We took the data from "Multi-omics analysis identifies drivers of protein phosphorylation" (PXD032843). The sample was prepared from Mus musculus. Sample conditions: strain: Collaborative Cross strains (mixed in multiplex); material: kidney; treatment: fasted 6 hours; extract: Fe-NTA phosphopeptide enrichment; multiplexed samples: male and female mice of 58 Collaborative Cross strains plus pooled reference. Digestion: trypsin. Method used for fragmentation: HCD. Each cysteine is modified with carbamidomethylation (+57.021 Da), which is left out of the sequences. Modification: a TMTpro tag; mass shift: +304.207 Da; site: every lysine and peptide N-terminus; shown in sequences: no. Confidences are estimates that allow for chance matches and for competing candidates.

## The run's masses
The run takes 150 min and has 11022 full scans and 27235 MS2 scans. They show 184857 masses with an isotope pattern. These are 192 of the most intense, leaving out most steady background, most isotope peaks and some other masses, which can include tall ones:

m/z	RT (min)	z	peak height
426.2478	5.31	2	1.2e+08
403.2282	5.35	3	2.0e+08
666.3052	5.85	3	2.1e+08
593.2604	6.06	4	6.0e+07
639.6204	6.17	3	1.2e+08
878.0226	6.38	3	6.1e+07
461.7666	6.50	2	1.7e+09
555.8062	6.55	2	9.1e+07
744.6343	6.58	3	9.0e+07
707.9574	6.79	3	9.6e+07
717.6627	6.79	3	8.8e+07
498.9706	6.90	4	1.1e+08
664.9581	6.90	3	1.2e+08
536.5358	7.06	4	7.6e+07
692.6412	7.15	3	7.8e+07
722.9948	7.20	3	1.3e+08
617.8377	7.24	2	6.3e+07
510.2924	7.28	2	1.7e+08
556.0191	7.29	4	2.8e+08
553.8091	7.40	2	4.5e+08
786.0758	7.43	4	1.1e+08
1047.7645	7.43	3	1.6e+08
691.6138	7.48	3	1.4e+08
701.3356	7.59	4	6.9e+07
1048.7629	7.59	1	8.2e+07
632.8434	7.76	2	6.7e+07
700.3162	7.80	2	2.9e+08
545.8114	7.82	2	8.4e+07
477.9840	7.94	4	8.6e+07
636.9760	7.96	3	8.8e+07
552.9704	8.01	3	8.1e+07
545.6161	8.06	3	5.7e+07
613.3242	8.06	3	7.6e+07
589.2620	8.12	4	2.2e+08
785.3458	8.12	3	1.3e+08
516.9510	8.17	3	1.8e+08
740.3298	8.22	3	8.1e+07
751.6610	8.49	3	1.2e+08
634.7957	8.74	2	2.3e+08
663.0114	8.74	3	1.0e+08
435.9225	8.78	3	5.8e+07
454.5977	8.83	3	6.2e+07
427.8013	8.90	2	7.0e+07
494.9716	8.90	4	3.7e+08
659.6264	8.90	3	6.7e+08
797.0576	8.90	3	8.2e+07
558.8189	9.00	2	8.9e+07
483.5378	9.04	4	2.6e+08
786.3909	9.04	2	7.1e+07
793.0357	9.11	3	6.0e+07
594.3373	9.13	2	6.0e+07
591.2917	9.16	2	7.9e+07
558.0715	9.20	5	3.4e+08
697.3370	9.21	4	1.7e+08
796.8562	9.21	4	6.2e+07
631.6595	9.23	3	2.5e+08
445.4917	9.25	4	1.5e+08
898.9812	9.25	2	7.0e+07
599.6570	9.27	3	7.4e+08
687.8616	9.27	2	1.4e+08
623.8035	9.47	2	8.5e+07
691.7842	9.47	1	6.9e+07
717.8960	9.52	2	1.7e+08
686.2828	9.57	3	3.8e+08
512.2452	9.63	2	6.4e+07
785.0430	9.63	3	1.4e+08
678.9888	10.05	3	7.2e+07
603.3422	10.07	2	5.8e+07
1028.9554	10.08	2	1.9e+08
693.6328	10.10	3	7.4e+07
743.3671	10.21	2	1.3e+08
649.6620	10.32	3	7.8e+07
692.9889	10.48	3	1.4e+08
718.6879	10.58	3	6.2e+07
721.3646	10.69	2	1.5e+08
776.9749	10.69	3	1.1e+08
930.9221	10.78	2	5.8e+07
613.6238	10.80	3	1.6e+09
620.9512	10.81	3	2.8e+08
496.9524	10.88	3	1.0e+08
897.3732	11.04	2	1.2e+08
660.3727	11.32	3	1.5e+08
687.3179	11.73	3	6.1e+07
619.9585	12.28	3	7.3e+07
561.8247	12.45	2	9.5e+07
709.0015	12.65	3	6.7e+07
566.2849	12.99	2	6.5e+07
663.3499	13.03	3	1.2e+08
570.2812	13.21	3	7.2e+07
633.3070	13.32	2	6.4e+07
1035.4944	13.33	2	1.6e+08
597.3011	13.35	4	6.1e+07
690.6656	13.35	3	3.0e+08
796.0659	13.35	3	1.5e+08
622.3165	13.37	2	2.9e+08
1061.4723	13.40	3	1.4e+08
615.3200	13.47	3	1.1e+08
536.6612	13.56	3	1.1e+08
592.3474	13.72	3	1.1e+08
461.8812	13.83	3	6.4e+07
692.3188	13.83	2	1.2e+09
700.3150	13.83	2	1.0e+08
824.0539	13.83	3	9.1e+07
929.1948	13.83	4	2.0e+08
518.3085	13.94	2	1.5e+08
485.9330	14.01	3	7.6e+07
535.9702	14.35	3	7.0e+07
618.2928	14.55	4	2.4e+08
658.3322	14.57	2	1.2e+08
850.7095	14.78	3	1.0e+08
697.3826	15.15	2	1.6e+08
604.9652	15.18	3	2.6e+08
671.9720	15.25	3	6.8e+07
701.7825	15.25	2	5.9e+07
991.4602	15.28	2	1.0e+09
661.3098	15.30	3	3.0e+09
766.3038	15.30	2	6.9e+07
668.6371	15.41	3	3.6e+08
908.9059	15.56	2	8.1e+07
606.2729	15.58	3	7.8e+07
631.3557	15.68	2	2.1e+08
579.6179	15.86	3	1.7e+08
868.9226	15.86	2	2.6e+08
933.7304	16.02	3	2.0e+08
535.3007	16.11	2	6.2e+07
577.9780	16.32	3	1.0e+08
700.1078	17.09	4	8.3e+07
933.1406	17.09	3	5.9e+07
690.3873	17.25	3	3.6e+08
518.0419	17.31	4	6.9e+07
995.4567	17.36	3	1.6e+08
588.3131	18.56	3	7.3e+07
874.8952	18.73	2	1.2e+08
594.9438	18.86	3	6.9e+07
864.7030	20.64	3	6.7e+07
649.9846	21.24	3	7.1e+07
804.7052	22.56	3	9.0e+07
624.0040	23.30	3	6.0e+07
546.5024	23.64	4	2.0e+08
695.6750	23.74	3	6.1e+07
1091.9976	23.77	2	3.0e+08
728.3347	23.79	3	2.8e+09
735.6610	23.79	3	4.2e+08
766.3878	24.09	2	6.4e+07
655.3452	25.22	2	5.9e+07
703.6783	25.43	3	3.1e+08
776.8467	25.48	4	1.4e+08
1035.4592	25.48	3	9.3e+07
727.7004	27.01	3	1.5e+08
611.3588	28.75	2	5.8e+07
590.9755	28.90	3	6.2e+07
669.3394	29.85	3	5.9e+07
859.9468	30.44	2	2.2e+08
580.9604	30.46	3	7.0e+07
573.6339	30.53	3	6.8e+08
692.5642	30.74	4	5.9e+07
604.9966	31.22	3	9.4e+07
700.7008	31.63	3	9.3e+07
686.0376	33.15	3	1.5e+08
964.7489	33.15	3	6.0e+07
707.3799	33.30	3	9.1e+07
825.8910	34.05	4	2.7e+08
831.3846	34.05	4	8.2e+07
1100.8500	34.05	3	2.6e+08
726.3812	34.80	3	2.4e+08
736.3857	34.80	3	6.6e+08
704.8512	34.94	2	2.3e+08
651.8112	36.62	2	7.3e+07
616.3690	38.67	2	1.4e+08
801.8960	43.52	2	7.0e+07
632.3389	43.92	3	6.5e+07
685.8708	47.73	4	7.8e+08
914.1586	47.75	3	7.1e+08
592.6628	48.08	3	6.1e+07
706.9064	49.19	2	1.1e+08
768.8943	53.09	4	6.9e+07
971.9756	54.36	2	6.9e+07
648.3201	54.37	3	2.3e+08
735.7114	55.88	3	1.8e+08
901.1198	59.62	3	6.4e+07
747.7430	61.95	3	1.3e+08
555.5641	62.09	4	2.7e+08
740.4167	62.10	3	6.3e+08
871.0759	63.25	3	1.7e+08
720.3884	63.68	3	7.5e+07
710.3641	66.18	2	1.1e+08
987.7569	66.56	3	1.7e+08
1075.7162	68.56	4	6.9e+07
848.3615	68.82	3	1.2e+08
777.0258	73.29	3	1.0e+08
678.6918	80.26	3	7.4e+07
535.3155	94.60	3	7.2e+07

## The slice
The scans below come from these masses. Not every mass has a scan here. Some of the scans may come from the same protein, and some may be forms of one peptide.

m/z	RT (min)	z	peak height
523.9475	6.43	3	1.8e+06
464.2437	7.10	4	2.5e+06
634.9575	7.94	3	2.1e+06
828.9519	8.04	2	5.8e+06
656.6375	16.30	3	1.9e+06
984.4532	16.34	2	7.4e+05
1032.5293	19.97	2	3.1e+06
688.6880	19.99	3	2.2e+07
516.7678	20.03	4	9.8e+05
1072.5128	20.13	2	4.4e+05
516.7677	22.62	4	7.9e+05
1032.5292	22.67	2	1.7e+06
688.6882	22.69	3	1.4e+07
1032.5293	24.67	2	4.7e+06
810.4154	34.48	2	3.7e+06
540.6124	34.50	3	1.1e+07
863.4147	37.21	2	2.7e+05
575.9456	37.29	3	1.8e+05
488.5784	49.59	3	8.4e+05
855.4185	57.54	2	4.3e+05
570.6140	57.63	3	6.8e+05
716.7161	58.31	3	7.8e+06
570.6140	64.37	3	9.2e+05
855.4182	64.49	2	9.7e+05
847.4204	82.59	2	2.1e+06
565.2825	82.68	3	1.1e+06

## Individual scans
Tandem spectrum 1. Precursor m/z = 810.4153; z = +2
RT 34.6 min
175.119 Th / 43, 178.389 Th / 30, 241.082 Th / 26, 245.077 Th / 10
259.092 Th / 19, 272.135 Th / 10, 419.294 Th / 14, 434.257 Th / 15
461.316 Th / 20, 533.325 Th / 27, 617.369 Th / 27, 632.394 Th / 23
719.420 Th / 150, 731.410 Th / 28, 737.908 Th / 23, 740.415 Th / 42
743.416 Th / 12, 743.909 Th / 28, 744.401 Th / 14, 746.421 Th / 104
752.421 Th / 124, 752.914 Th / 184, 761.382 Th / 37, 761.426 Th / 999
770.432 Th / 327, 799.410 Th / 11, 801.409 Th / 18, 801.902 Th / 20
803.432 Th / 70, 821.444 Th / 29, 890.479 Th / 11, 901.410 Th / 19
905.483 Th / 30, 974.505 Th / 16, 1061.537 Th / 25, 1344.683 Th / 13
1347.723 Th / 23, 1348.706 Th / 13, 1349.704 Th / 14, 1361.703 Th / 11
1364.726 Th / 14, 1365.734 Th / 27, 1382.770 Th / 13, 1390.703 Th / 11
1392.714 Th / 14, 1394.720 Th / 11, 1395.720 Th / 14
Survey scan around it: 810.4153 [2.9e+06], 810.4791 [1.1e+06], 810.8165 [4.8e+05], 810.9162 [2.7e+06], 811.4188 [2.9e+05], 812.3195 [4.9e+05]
Fragment annotation: 175.12 y1 | 719.42 y6 | 905.48 y8 | 461.32 b1 | 901.41 b5 | 272.14 y2-NH3 | 974.51 y9-H3PO4 | 1061.54 y10-H3PO4 | 617.37 b3-H3PO4 | 803.43 b5-H3PO4 | 1347.72 b10-H3PO4 | 761.43 p-H3PO4++ | 801.41 p-H2O++ | 801.90 p-NH3++ | 1348.71 b10-H3PO4 iso1 | 1349.70 b10-H3PO4 iso2
Likeliest peptide: RSS(ph)ADFGLLNR
Assignment confidence: likely
Other possibilities: RS(ph)SADFGLLNR (unlikely)
These differ only in where the modification sits.
Source protein: Exocyst complex component 3-like 2 (Exoc3l2, D3YUP5)

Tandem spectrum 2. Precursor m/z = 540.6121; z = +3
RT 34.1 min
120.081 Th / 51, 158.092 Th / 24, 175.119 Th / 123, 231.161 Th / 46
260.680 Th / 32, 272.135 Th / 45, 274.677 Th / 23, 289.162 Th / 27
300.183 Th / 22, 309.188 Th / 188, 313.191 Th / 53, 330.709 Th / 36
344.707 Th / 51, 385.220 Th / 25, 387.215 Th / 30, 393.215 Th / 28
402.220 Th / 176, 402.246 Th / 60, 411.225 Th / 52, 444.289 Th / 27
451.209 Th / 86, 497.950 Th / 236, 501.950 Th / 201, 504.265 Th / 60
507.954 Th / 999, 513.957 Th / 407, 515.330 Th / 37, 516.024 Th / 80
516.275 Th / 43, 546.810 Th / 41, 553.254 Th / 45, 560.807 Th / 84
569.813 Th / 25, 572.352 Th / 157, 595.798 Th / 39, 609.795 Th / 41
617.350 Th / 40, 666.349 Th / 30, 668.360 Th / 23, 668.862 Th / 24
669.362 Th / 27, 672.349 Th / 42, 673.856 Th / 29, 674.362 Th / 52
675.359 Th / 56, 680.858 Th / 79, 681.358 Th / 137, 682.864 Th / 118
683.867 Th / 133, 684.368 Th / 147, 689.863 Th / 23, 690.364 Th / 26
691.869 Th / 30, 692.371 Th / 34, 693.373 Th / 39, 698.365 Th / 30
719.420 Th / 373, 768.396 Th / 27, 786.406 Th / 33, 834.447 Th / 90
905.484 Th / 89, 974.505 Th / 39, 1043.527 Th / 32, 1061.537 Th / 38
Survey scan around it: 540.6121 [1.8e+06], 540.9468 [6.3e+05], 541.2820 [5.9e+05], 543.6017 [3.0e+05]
Fragment annotation: 175.12 y1 | 289.16 y2 | 402.25 y3 | 515.33 y4 | 572.35 y5 | 719.42 y6 | 834.45 y7 | 905.48 y8 | 231.16 b1++ | 274.68 b2++ | 451.21 b5++ | 553.25 b7++ | 609.80 b8++ | 158.09 y1-NH3 | 272.14 y2-NH3 | 385.22 y3-NH3 | 974.51 y9-H3PO4 | 1061.54 y10-H3PO4 | 309.19 b3-H3PO4++ | 344.71 b4-H3PO4++ | 402.22 b5-H3PO4++ | 504.27 b7-H3PO4++ | 560.81 b8-H3PO4++ | 507.95 p-H3PO4+++ | 120.08 immonium F
Likeliest peptide: RSS(ph)ADFGLLNR
Assignment confidence: probable
Other possibilities: RS(ph)SADFGLLNR (unlikely)
These differ only in where the modification sits.
Source protein: Exocyst complex component 3-like 2 (Exoc3l2, D3YUP5)

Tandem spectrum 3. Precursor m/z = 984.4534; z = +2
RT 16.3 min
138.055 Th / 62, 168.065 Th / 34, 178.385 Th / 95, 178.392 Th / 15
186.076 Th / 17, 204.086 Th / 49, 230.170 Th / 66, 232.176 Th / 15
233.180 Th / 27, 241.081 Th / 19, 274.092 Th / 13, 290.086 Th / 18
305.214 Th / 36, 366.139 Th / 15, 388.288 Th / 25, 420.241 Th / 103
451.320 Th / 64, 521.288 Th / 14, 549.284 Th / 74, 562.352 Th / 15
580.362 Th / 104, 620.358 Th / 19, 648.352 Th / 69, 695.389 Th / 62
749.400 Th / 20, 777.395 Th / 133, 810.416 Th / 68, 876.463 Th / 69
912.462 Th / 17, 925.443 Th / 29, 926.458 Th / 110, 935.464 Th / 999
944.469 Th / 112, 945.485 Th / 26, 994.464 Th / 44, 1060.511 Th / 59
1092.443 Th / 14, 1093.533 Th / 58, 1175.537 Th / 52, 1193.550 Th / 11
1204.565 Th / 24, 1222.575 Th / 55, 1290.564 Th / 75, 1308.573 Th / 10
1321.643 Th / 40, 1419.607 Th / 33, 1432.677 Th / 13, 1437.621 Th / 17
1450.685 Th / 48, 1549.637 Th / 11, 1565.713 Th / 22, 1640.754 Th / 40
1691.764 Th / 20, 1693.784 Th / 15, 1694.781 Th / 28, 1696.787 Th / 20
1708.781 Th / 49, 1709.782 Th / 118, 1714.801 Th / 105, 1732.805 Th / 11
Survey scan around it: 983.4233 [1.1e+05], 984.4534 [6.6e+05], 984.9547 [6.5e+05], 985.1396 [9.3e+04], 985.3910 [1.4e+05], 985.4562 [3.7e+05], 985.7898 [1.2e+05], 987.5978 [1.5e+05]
Fragment annotation: 451.32 y1 | 580.36 y2 | 695.39 y3 | 810.42 y4 | 925.44 y5 | 1092.44 y6 | 420.24 b1 | 549.28 b2 | 648.35 b3 | 777.40 b4 | 876.46 b5 | 562.35 y2-H2O | 994.46 y6-H3PO4 | 1093.53 y7-H3PO4 | 1222.58 y8-H3PO4 | 1321.64 y9-H3PO4 | 1450.69 y10-H3PO4 | 945.49 b6-H3PO4 | 1060.51 b7-H3PO4 | 1175.54 b8-H3PO4 | 1290.56 b9-H3PO4 | 521.29 a2 | 620.36 a3 | 749.40 a4 | 935.46 p-H3PO4++ | 305.21 cleaved tag
Likeliest peptide: DEVEVS(ph)DDDEK
Assignment confidence: confident
Source protein: Myosin light chain kinase, smooth muscle (Mylk, Q6PDN3)

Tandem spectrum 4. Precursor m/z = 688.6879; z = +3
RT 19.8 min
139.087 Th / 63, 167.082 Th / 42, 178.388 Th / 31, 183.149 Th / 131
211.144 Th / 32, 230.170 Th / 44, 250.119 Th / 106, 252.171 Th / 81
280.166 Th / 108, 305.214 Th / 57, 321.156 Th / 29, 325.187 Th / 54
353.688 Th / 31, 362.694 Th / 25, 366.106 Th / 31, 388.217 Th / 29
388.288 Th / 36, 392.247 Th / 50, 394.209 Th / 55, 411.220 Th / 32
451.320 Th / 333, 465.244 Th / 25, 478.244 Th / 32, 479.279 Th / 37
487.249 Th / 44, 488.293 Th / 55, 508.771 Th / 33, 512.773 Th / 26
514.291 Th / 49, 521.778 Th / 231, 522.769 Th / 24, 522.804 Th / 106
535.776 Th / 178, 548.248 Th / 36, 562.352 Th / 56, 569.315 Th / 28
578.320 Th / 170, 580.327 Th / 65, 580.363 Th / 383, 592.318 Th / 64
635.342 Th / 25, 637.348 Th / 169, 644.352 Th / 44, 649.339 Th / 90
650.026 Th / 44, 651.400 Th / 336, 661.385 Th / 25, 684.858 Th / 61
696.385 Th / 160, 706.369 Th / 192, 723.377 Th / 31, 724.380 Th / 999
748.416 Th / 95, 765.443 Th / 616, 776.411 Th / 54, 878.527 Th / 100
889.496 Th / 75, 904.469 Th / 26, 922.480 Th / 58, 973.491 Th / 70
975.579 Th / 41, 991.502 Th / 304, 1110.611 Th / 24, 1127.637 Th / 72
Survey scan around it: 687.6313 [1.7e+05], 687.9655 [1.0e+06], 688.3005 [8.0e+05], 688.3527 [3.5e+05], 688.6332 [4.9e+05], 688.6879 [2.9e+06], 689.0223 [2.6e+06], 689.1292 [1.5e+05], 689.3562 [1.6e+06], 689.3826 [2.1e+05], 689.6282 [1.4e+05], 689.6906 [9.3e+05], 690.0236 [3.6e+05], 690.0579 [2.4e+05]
Fragment annotation: 451.32 y1 | 580.36 y2 | 651.40 y3 | 765.44 y4 | 878.53 y5 | 975.58 y6 | 488.29 y6++ | 392.25 b1 | 479.28 b2 | 580.33 b3 | 637.35 b4 | 724.38 b5 | 922.48 b7 | 562.35 y2-H2O | 748.42 y4-NH3 | 522.80 y7-H3PO4++ | 706.37 b5-H2O | 904.47 b7-H2O | 991.50 b8-H3PO4 | 696.39 a5 | 183.15 internal PI-CO | 211.14 internal PI | 325.19 internal PIN | 366.11 internal PTS(ph) | 305.21 cleaved tag
Likeliest peptide: SSTGSPTS(ph)PINAEK
Assignment confidence: confident
Source protein: Myosin light chain kinase, smooth muscle (Mylk, Q6PDN3)

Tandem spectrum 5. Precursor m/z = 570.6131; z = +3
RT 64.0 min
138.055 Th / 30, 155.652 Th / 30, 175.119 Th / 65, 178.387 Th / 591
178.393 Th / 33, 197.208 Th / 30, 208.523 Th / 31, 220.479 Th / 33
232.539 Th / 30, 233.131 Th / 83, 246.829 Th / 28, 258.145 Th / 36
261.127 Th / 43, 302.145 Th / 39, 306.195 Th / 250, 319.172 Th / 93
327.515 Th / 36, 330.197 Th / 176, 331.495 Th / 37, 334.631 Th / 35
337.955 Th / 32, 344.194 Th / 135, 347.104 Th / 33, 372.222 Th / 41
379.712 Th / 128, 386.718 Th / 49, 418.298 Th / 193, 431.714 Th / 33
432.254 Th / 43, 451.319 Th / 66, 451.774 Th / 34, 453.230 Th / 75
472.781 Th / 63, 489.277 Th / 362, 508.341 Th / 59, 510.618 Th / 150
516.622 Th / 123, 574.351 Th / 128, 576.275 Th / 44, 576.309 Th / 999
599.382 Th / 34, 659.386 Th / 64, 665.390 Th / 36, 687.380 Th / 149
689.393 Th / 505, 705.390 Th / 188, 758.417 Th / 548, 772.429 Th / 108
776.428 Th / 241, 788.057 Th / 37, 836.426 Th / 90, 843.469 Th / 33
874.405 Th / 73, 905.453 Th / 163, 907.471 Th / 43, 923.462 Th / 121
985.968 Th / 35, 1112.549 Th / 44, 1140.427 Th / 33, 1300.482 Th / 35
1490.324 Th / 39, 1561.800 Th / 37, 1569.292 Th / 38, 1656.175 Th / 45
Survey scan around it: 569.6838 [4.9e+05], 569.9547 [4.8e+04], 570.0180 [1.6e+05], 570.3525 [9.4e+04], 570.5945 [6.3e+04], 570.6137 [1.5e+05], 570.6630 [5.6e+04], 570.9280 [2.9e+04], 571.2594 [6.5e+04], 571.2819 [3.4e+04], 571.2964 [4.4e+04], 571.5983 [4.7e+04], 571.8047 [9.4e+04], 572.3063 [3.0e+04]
Fragment annotation: 175.12 y1 | 319.17 y3 | 432.25 y4 | 489.28 y5 | 576.31 y6 | 689.39 y7 | 836.43 y8 | 907.47 y9 | 418.30 b1 | 874.41 b5 | 302.15 y3-NH3 | 772.43 y8-CH4SO | 843.47 y9-CH4SO | 574.35 b3-H3PO4 | 705.39 b4-H3PO4 | 776.43 b5-H3PO4 | 923.46 b6-H3PO4 | 233.13 internal M(ox)I-CO | 258.15 internal ISG | 261.13 internal M(ox)I
Likeliest peptide: LSS(ph)MAM(ox)ISGLSGR
Assignment confidence: possible
Other possibilities: LS(ph)SMAM(ox)ISGLSGR (possible)
These differ only in where the modification sits.
Source protein: Myosin light chain kinase, smooth muscle (Mylk, Q6PDN3)

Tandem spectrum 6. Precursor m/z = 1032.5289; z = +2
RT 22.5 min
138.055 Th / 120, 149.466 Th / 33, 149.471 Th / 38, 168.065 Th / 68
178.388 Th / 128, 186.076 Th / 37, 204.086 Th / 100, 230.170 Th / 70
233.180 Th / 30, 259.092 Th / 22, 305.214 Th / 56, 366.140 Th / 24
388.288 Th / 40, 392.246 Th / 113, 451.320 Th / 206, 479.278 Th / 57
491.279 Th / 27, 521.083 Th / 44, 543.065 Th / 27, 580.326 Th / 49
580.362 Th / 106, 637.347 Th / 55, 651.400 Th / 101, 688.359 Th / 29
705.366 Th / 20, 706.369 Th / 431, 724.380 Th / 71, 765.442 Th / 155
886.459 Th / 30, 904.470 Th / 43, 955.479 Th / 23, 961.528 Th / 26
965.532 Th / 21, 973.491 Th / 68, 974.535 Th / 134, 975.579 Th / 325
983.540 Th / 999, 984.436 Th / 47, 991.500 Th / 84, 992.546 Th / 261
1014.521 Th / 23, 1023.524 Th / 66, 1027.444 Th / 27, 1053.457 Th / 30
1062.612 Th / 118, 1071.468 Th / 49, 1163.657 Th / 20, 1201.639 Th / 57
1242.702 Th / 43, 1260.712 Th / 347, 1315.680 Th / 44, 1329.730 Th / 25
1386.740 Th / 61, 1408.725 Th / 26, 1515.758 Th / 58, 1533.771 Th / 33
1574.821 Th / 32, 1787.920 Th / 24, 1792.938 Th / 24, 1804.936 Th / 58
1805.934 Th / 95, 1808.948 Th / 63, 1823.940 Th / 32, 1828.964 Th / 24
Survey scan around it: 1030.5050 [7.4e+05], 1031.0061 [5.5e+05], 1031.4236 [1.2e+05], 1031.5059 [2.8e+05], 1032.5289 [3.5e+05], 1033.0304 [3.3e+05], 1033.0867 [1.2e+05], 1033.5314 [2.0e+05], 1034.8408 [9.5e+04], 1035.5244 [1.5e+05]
Same neutral mass as scan 4, in a different charge state, but 3 min later. A modification may sit on another residue here, which would move the fragments between the two sites. Shared peaks include that scan's b2, b3, b4, y1, y2, y3, y4 and y6.
Fragment annotation: 451.32 y1 | 580.36 y2 | 651.40 y3 | 765.44 y4 | 975.58 y6 | 1062.61 y7 | 1163.66 y8 | 1260.71 y9 | 392.25 b1 | 479.28 b2 | 580.33 b3 | 637.35 b4 | 1242.70 y9-H2O | 1329.73 y10-H3PO4 | 1574.82 y13-H3PO4 | 706.37 b5-H3PO4 | 904.47 b7-H3PO4 | 984.44 b7-H2O | 991.50 b8-H3PO4 | 1071.47 b8-H2O | 1201.64 b10-H3PO4 | 1315.68 b11-H3PO4 | 1515.76 b13-H3PO4 | 983.54 p-H3PO4++ | 1023.52 p-H2O++ | 305.21 cleaved tag
Likeliest peptide: SSTGS(ph)PTSPINAEK
Assignment confidence: confident
Source protein: Myosin light chain kinase, smooth muscle (Mylk, Q6PDN3)

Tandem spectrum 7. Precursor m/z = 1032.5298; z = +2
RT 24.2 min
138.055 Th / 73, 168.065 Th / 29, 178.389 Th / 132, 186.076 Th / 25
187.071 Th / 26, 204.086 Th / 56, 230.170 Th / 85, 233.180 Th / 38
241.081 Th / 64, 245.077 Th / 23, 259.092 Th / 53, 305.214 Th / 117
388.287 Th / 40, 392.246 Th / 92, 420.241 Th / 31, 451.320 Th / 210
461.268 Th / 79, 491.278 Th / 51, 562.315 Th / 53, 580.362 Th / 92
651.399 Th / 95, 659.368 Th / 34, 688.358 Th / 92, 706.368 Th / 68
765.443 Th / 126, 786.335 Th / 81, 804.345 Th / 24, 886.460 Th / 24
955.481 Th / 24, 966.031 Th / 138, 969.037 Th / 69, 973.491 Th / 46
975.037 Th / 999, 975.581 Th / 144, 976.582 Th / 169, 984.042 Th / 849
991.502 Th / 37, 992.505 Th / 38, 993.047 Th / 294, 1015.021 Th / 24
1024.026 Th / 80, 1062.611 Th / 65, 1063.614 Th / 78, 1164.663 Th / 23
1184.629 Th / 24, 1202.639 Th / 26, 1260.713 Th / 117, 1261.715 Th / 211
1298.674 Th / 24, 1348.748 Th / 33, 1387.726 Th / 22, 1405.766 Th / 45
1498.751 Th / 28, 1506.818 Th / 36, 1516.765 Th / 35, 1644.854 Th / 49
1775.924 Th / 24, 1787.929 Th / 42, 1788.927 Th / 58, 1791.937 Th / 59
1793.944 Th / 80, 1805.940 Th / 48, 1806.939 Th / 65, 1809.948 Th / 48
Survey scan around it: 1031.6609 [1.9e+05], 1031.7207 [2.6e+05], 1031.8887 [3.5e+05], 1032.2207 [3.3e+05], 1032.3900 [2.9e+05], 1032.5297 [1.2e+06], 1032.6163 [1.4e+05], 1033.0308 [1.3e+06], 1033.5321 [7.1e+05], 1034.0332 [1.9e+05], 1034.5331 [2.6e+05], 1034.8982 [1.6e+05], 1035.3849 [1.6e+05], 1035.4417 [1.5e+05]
The same precursor as scan 6, but 2 min later. A modification may sit on another residue here, which would move the fragments between the two sites. Recurring here: scan 6's b1, y1, y2, y3, y4, y6, y7 and y9.
Fragment annotation: 451.32 y1 | 580.36 y2 | 651.40 y3 | 765.44 y4 | 975.58 y6 | 1062.61 y7 | 1260.71 y9 | 392.25 b1 | 804.35 b5 | 1387.73 y11-NH3 | 461.27 b2-H3PO4 | 562.32 b3-H3PO4 | 706.37 b5-H3PO4 | 786.34 b5-H2O | 991.50 b8-H3PO4 | 305.21 cleaved tag | 976.58 y6 iso1 | 992.51 b8-H3PO4 iso1 | 1063.61 y7 iso1
Likeliest peptide: SS(ph)TGSPTSPINAEK
Assignment confidence: likely
Other possibilities: SST(ph)GSPTSPINAEK (unlikely); SSTGS(ph)PTSPINAEK (unlikely)
These differ only in where the modification sits.
Source protein: Myosin light chain kinase, smooth muscle (Mylk, Q6PDN3)

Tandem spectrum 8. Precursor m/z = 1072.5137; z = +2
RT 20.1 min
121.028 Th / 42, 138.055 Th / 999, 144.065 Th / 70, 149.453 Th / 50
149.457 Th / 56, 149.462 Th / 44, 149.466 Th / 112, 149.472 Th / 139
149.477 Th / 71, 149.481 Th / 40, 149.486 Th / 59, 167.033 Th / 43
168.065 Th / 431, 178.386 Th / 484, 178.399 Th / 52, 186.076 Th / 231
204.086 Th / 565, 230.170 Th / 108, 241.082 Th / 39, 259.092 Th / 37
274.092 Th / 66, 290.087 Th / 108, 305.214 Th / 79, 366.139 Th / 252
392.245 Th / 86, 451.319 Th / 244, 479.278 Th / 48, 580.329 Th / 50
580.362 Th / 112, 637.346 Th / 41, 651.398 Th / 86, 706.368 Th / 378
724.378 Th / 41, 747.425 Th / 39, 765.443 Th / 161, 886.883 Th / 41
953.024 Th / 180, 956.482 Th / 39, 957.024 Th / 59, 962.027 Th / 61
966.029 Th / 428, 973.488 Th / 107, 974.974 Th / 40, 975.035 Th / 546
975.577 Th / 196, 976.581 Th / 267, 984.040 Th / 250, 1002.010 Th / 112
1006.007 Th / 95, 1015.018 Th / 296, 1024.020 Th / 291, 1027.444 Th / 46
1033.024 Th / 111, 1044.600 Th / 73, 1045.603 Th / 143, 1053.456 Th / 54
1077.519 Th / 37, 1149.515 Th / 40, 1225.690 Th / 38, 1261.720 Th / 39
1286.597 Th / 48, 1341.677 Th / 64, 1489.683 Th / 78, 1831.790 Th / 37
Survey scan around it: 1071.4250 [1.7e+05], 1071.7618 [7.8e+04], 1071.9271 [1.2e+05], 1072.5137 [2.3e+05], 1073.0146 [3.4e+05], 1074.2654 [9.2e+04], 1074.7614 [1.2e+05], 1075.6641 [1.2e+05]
Compared with scan 6, this peptide measures about 79.97 Da heavier. Recurring here: scan 6's b2, b3, b4, y1, y2, y3, y4 and y6.
Fragment annotation: 451.32 y1 | 580.36 y2 | 651.40 y3 | 765.44 y4 | 975.58 y6 | 392.25 b1 | 479.28 b2 | 580.33 b3 | 637.35 b4 | 747.43 y4-H2O | 1044.60 y7-H3PO4 | 706.37 b5-H3PO4 | 305.21 cleaved tag
Likeliest peptide: SSTGS(ph)PTS(ph)PINAEK
Assignment confidence: possible
Other possibilities: SSTGSPT(ph)S(ph)PINAEK (possible)
These differ only in where the modification sits.
Source protein: Myosin light chain kinase, smooth muscle (Mylk, Q6PDN3)

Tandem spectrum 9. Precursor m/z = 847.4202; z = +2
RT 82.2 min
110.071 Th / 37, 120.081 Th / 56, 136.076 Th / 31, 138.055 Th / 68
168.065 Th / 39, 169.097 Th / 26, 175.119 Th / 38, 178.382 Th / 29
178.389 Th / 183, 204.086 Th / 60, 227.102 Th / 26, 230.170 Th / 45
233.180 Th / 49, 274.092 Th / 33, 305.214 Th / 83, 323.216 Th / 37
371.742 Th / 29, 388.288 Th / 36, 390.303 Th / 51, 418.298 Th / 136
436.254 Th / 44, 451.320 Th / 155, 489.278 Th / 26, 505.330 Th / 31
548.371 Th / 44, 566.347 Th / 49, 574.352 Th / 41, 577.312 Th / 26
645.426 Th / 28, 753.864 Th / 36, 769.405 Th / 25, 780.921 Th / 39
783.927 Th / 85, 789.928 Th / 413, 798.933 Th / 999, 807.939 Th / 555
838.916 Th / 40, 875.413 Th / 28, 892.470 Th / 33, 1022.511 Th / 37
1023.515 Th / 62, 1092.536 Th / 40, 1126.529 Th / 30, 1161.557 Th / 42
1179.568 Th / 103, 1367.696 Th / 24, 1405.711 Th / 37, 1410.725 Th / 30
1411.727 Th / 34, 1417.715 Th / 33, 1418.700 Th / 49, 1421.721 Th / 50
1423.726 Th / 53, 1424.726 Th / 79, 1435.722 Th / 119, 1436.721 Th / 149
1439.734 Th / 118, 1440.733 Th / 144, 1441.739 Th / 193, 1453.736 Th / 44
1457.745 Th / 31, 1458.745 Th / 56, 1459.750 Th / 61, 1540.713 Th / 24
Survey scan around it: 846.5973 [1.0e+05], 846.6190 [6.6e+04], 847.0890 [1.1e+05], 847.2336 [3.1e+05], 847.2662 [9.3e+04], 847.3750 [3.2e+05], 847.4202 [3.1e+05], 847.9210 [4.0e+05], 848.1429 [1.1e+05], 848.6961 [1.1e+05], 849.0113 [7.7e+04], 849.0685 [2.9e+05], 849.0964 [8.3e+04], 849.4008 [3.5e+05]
Fragment annotation: 175.12 y1 | 489.28 y5 | 1022.51 y10 | 418.30 b1 | 505.33 b2 | 574.35 b3-H3PO4 | 390.30 a1 | 305.21 cleaved tag
Likeliest peptide: LSS(ph)MAMISGLSGR
Assignment confidence: probable
Source protein: Myosin light chain kinase, smooth muscle (Mylk, Q6PDN3)

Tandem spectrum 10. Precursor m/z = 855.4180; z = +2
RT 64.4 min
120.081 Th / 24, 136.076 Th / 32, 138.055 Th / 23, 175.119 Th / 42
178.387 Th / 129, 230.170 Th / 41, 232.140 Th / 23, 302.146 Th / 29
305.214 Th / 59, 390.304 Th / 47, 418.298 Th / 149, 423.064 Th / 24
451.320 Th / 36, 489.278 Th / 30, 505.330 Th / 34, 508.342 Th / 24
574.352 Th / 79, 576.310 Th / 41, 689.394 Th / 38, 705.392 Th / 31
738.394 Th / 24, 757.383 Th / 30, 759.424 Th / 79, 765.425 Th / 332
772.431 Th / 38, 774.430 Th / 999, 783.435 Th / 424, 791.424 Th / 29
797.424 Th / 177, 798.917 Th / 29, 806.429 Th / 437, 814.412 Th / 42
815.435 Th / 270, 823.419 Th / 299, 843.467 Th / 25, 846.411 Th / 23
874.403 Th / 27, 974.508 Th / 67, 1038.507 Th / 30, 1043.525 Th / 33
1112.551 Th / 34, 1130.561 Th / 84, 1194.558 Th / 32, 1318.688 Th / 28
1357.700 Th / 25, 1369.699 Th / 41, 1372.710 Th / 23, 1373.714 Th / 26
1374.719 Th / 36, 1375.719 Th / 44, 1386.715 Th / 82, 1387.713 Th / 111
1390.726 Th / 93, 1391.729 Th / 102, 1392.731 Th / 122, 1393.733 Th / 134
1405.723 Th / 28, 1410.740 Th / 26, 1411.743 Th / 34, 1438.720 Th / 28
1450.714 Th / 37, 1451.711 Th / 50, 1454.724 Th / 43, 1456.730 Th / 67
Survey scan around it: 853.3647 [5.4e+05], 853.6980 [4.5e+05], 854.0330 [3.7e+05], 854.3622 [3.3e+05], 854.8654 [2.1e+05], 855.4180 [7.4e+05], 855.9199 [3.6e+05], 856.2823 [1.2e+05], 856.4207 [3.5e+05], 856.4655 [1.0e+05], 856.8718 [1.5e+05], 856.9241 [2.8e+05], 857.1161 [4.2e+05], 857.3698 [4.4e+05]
Relative to scan 9, this peptide measures about 16.00 Da heavier. The peaks in common include that scan's b1, b2, y1 and y5. Moved by the same mass: that scan's y10 to 1038.51.
Fragment annotation: 175.12 y1 | 232.14 y2 | 489.28 y5 | 576.31 y6 | 689.39 y7 | 1038.51 y10 | 418.30 b1 | 505.33 b2 | 874.40 b5 | 302.15 y3-NH3 | 772.43 y8-CH4SO | 843.47 y9-CH4SO | 974.51 y10-CH4SO | 1194.56 y12-H3PO4 | 574.35 b3-H3PO4 | 705.39 b4-H3PO4 | 390.30 a1 | 806.43 p-H3PO4++ | 823.42 p-CH4SO++ | 846.41 p-H2O++ | 305.21 cleaved tag
Likeliest peptide: LSS(ph)MAM(ox)ISGLSGR
Assignment confidence: probable
Source protein: Myosin light chain kinase, smooth muscle (Mylk, Q6PDN3)

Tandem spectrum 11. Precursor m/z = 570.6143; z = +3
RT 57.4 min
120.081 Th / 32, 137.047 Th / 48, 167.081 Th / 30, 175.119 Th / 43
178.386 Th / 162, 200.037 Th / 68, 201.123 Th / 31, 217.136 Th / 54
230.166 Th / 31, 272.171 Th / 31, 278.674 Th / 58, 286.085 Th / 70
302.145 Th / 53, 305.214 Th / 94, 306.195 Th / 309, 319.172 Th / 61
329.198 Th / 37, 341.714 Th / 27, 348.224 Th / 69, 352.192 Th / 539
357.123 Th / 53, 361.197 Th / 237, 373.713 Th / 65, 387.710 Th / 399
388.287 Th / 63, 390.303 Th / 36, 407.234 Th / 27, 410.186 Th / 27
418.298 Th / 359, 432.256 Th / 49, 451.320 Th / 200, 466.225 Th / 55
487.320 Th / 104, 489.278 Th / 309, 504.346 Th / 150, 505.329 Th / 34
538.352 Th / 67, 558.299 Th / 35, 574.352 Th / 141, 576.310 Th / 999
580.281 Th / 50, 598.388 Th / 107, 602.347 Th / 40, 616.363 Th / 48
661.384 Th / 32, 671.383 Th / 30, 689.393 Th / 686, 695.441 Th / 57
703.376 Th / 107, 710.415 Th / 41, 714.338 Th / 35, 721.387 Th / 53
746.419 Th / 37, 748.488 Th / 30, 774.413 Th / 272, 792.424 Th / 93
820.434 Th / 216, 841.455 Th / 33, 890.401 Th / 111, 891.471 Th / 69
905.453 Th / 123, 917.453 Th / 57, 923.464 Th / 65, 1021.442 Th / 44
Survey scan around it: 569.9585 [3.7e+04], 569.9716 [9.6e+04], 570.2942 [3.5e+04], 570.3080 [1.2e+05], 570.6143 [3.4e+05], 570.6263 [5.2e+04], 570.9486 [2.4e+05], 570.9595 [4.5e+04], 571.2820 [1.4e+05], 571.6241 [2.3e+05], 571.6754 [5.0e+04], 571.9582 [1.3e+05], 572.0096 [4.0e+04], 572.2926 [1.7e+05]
The same neutral mass as scan 10, at another charge, but 7 min earlier. A modification may sit on another residue here, which would move the fragments between the two sites. Recurring here: scan 10's b1, b2, y1, y5, y6 and y7.
Fragment annotation: 175.12 y1 | 319.17 y3 | 432.26 y4 | 489.28 y5 | 576.31 y6 | 689.39 y7 | 820.43 y8 | 891.47 y9 | 418.30 b1 | 505.33 b2 | 890.40 b5 | 1021.44 b6 | 302.15 y3-NH3 | 558.30 y6-H2O | 671.38 y7-H2O | 487.32 b2-H2O | 574.35 b3-H3PO4 | 721.39 b4-H3PO4 | 792.42 b5-H3PO4 | 923.46 b6-H3PO4 | 390.30 a1 | 201.12 internal IS | 305.21 cleaved tag
Likeliest peptide: LSS(ph)M(ox)AMISGLSGR
Assignment confidence: probable
Other possibilities: LS(ph)SM(ox)AMISGLSGR (unlikely)
These differ only in where the modification sits.
Source protein: Myosin light chain kinase, smooth muscle (Mylk, Q6PDN3)

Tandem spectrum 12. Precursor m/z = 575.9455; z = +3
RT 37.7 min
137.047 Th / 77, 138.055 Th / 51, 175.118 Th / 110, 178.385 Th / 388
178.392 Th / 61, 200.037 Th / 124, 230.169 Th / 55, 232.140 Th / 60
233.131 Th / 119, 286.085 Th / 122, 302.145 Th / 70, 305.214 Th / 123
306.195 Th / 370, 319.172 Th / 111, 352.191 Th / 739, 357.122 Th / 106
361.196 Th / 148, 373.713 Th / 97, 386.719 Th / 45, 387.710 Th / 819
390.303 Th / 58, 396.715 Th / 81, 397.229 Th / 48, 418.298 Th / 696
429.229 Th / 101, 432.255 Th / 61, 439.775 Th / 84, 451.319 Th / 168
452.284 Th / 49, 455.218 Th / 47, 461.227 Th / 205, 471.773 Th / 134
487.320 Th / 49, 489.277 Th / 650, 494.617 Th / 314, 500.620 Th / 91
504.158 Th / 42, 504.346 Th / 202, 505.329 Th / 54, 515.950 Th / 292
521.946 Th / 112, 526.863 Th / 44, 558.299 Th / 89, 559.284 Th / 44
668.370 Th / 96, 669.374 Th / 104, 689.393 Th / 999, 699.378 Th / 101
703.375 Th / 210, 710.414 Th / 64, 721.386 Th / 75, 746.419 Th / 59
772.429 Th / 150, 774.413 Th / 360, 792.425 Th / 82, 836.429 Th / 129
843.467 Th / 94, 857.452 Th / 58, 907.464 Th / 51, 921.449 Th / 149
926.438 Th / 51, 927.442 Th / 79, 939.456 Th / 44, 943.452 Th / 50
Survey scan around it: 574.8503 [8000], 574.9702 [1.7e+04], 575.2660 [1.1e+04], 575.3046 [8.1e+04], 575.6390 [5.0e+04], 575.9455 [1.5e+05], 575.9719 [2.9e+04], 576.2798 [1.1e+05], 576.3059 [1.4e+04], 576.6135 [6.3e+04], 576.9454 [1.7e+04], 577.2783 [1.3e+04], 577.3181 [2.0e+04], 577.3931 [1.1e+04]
Against scan 10, the neutral mass is about 15.99 Da heavier. The peaks in common include scan 10's b1, b2, y1, y2, y5 and y7.
Fragment annotation: 175.12 y1 | 232.14 y2 | 319.17 y3 | 432.26 y4 | 489.28 y5 | 689.39 y7 | 836.43 y8 | 907.46 y9 | 418.30 b1 | 505.33 b2 | 302.15 y3-NH3 | 558.30 y6-H2O | 559.28 y6-NH3 | 772.43 y8-CH4SO | 843.47 y9-CH4SO | 487.32 b2-H2O | 721.39 b4-H3PO4 | 792.43 b5-H3PO4 | 939.46 b6-H3PO4 | 390.30 a1 | 305.21 cleaved tag
Likeliest peptide: LSS(ph)M(ox)AM(ox)ISGLSGR
Assignment confidence: probable
Other possibilities: LS(ph)SM(ox)AM(ox)ISGLSGR (unlikely)
These differ only in where the modification sits.
Source protein: Myosin light chain kinase, smooth muscle (Mylk, Q6PDN3)

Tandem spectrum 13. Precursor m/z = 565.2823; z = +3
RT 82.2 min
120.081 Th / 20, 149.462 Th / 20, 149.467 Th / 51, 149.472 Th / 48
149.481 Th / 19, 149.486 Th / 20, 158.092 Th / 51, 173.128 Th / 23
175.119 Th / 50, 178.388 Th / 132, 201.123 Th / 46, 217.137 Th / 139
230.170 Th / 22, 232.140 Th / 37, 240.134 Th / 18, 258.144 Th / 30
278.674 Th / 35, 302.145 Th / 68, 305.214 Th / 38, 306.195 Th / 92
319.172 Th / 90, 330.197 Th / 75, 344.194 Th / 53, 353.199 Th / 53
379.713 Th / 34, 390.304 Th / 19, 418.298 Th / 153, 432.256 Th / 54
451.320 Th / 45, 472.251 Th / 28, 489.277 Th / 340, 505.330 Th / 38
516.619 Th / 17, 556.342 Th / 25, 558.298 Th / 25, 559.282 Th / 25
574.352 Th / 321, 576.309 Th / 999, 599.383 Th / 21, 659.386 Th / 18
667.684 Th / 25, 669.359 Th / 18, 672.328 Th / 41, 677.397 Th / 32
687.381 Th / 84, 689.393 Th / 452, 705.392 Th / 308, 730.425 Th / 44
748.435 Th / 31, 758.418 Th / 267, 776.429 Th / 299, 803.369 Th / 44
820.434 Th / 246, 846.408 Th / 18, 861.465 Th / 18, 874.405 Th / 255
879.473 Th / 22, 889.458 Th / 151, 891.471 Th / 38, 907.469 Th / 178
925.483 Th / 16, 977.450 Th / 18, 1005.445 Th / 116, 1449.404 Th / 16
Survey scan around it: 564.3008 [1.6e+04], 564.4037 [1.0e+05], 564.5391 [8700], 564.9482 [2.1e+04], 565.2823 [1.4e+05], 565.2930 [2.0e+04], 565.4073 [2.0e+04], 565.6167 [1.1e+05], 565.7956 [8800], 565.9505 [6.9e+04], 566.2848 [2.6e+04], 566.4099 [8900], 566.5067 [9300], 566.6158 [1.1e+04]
The same neutral mass as scan 9, in a different charge state and at about the same time. Recurring here: that scan's b1, b2, y1 and y5.
Fragment annotation: 175.12 y1 | 232.14 y2 | 319.17 y3 | 432.26 y4 | 489.28 y5 | 576.31 y6 | 689.39 y7 | 820.43 y8 | 891.47 y9 | 418.30 b1 | 505.33 b2 | 672.33 b3 | 803.37 b4 | 874.41 b5 | 1005.45 b6 | 158.09 y1-NH3 | 302.15 y3-NH3 | 472.25 y5-NH3 | 558.30 y6-H2O | 574.35 b3-H3PO4 | 705.39 b4-H3PO4 | 776.43 b5-H3PO4 | 907.47 b6-H3PO4 | 390.30 a1 | 846.41 a5 | 977.45 a6 | 559.28 p-H2O+++ | 173.13 internal IS-CO | 201.12 internal IS | 240.13 internal ISG-H2O | 258.14 internal ISG | 305.21 cleaved tag
Likeliest peptide: LSS(ph)MAMISGLSGR
Assignment confidence: probable
Other possibilities: LS(ph)SMAMISGLSGR (unlikely)
These differ only in where the modification sits.
Source protein: Myosin light chain kinase, smooth muscle (Mylk, Q6PDN3)

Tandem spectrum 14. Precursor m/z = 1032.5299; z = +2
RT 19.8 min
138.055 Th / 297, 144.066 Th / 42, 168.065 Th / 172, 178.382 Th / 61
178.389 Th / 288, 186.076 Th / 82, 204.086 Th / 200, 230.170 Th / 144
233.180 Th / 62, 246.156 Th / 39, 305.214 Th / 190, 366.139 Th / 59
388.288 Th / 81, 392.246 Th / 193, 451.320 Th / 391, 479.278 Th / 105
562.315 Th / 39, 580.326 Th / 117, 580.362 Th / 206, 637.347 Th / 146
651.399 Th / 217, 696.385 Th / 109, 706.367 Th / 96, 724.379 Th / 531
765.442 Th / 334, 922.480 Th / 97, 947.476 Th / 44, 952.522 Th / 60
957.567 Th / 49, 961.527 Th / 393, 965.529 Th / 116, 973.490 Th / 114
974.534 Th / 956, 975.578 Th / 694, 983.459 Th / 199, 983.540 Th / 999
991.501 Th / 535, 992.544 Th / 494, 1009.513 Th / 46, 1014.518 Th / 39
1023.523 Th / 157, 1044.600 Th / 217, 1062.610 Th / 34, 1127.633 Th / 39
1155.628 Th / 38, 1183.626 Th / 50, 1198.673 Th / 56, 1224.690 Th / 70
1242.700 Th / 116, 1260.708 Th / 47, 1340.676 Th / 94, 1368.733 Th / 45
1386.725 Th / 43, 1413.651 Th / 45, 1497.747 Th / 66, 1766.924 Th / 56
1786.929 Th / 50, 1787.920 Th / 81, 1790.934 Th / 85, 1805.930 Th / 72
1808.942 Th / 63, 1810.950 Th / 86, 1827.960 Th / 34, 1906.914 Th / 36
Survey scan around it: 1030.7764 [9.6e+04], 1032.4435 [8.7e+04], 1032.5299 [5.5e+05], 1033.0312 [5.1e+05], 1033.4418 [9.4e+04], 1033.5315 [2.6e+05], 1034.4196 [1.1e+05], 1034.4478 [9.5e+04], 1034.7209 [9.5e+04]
The same precursor as scan 6, but 3 min earlier. A modification may sit on another residue here, which would move the fragments between the two sites. Shared peaks include scan 6's b2, b3, b4, y1, y2, y3, y4 and y6.
Fragment annotation: 451.32 y1 | 580.36 y2 | 651.40 y3 | 765.44 y4 | 975.58 y6 | 1340.68 y9 | 392.25 b1 | 479.28 b2 | 580.33 b3 | 637.35 b4 | 724.38 b5 | 922.48 b7 | 1413.65 b11 | 957.57 y6-H2O | 1044.60 y7-H3PO4 | 1242.70 y9-H3PO4 | 562.32 b3-H2O | 706.37 b5-H2O | 991.50 b8-H3PO4 | 1386.73 b12-H3PO4 | 696.39 a5 | 983.54 p-H3PO4++ | 1023.52 p-H2O++ | 305.21 cleaved tag
Likeliest peptide: SSTGSPTS(ph)PINAEK
Assignment confidence: confident
Source protein: Myosin light chain kinase, smooth muscle (Mylk, Q6PDN3)

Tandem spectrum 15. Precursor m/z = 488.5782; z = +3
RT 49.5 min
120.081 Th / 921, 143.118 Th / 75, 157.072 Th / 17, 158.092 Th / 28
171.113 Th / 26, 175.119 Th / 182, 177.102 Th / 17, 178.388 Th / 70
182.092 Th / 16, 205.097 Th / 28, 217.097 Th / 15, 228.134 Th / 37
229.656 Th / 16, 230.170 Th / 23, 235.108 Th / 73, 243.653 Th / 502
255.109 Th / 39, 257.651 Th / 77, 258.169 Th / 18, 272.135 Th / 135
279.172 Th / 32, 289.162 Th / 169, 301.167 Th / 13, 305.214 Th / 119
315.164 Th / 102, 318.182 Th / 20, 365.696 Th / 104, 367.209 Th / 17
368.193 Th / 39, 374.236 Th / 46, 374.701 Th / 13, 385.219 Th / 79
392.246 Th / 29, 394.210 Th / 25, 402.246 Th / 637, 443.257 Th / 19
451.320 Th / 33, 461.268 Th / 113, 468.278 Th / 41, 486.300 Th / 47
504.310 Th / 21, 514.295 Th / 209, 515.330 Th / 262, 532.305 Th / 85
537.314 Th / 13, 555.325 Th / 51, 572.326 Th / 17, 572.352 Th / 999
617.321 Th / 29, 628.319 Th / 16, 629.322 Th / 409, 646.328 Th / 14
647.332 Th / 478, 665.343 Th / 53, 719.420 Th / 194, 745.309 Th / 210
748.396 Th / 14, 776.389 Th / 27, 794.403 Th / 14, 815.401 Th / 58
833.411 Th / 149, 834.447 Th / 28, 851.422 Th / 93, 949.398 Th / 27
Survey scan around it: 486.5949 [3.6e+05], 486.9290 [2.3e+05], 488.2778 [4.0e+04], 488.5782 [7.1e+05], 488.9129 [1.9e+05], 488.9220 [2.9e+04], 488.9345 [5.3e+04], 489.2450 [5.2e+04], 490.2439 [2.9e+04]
Against scan 2, the neutral mass is about 156.10 Da lighter. The peaks in common include that scan's y1, y2, y3, y4, y5, y6 and y7.
Fragment annotation: 175.12 y1 | 289.16 y2 | 402.25 y3 | 515.33 y4 | 258.17 y4++ | 572.35 y5 | 719.42 y6 | 834.45 y7 | 392.25 b1 | 745.31 b4 | 949.40 b6 | 158.09 y1-NH3 | 272.14 y2-NH3 | 385.22 y3-NH3 | 555.33 y5-NH3 | 461.27 b2-H3PO4 | 532.31 b3-H3PO4 | 647.33 b4-H3PO4 | 794.40 b5-H3PO4 | 851.42 b6-H3PO4 | 143.12 internal GL-CO | 171.11 internal GL | 177.10 internal FG-CO | 205.10 internal FG | 228.13 internal LN | 318.18 internal FGL | 120.08 immonium F | 305.21 cleaved tag
Likeliest peptide: SS(ph)ADFGLLNR
Assignment confidence: probable
Other possibilities: S(ph)SADFGLLNR (unlikely)
These differ only in where the modification sits.
Source protein: Exocyst complex component 3-like 2 (Exoc3l2, D3YUP5)

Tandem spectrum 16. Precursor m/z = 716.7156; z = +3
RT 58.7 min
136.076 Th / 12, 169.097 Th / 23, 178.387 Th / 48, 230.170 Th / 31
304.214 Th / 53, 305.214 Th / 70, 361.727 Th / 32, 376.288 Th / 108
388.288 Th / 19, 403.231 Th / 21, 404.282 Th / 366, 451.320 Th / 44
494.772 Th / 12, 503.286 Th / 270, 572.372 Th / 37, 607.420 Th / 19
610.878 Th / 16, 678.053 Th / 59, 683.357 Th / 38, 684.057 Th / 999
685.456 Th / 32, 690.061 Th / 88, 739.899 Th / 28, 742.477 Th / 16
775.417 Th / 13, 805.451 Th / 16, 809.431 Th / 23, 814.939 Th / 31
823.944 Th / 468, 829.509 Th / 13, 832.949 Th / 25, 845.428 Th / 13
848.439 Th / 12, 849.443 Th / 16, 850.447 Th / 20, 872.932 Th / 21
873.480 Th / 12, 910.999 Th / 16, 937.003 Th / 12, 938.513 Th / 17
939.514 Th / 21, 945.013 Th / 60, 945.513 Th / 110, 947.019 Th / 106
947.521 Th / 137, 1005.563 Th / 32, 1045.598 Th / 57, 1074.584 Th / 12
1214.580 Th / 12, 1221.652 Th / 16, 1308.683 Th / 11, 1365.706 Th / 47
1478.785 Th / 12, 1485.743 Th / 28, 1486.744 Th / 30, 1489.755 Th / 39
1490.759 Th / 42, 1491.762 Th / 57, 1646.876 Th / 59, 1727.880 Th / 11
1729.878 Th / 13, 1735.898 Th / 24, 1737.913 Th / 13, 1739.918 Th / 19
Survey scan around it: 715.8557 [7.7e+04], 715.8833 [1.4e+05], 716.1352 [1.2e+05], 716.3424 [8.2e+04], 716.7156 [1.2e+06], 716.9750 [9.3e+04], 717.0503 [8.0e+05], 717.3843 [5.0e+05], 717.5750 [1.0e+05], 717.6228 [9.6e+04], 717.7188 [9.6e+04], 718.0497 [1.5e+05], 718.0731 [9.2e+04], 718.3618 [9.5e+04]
Fragment annotation: 451.32 y1 | 607.42 y2 | 304.21 y2++ | 361.73 y3++ | 1005.56 y6 | 503.29 y6++ | 872.93 y13++ | 404.28 b1 | 572.37 b3 | 685.46 b4 | 742.48 b5 | 829.51 b6 | 494.77 y6-NH3++ | 1074.58 y7-H3PO4 | 1221.65 y8-H3PO4 | 1308.68 y9-H3PO4 | 1365.71 y10-H3PO4 | 683.36 y10-H3PO4++ | 1478.79 y11-H3PO4 | 739.90 y11-H3PO4++ | 775.42 y12-H3PO4++ | 1646.88 y13-H3PO4 | 823.94 y13-H3PO4++ | 1045.60 b8-H3PO4 | 376.29 a1 | 684.06 p-H3PO4+++ | 169.10 internal PA | 305.21 cleaved tag
Likeliest peptide: VPAIGSFS(ph)PGEDRK
Assignment confidence: confident
Source protein: Myosin light chain kinase, smooth muscle (Mylk, Q6PDN3)

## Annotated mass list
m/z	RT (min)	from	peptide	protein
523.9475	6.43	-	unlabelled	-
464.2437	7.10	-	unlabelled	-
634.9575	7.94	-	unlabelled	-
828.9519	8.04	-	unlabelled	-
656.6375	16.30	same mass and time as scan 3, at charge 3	DEVEVS(ph)DDDEK	Mylk
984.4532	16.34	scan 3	DEVEVS(ph)DDDEK	Mylk
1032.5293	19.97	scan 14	SSTGSPTS(ph)PINAEK	Mylk
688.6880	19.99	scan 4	SSTGSPTS(ph)PINAEK	Mylk
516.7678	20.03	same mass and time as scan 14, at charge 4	SSTGSPTS(ph)PINAEK	Mylk
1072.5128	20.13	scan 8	SSTGS(ph)PTS(ph)PINAEK (site uncertain)	Mylk
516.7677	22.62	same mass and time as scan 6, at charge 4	SSTGS(ph)PTSPINAEK	Mylk
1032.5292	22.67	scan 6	SSTGS(ph)PTSPINAEK	Mylk
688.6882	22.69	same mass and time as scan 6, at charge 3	SSTGS(ph)PTSPINAEK	Mylk
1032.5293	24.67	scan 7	SS(ph)TGSPTSPINAEK (site uncertain)	Mylk
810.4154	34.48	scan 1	RSS(ph)ADFGLLNR (site uncertain)	Exoc3l2
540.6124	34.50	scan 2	RSS(ph)ADFGLLNR (site uncertain)	Exoc3l2
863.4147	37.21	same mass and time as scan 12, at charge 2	LSS(ph)M(ox)AM(ox)ISGLSGR (site uncertain)	Mylk
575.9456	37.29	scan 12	LSS(ph)M(ox)AM(ox)ISGLSGR (site uncertain)	Mylk
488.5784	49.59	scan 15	SS(ph)ADFGLLNR (site uncertain)	Exoc3l2
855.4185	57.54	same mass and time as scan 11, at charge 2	LSS(ph)M(ox)AMISGLSGR (site uncertain)	Mylk
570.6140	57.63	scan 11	LSS(ph)M(ox)AMISGLSGR (site uncertain)	Mylk
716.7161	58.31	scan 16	VPAIGSFS(ph)PGEDRK	Mylk
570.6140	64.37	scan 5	LSS(ph)MAM(ox)ISGLSGR (site uncertain)	Mylk
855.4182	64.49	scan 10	LSS(ph)MAM(ox)ISGLSGR	Mylk
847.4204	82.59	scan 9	LSS(ph)MAMISGLSGR	Mylk
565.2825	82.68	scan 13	LSS(ph)MAMISGLSGR (site uncertain)	Mylk

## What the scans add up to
- Scans 1, 2 and 15: 2 peptides of Exocyst complex component 3-like 2 (Exoc3l2, D3YUP5). These scans cover residues 98-108 of its 789 residues.
- Scans 3, 4, 5, 6, 7, 8, 9, 10, 11, 12, 13, 14 and 16: 4 peptides of Myosin light chain kinase, smooth muscle (Mylk, Q6PDN3). These scans cover residues 348-361, 1455-1465, 1780-1792 and 1794-1807 of its 1941 residues.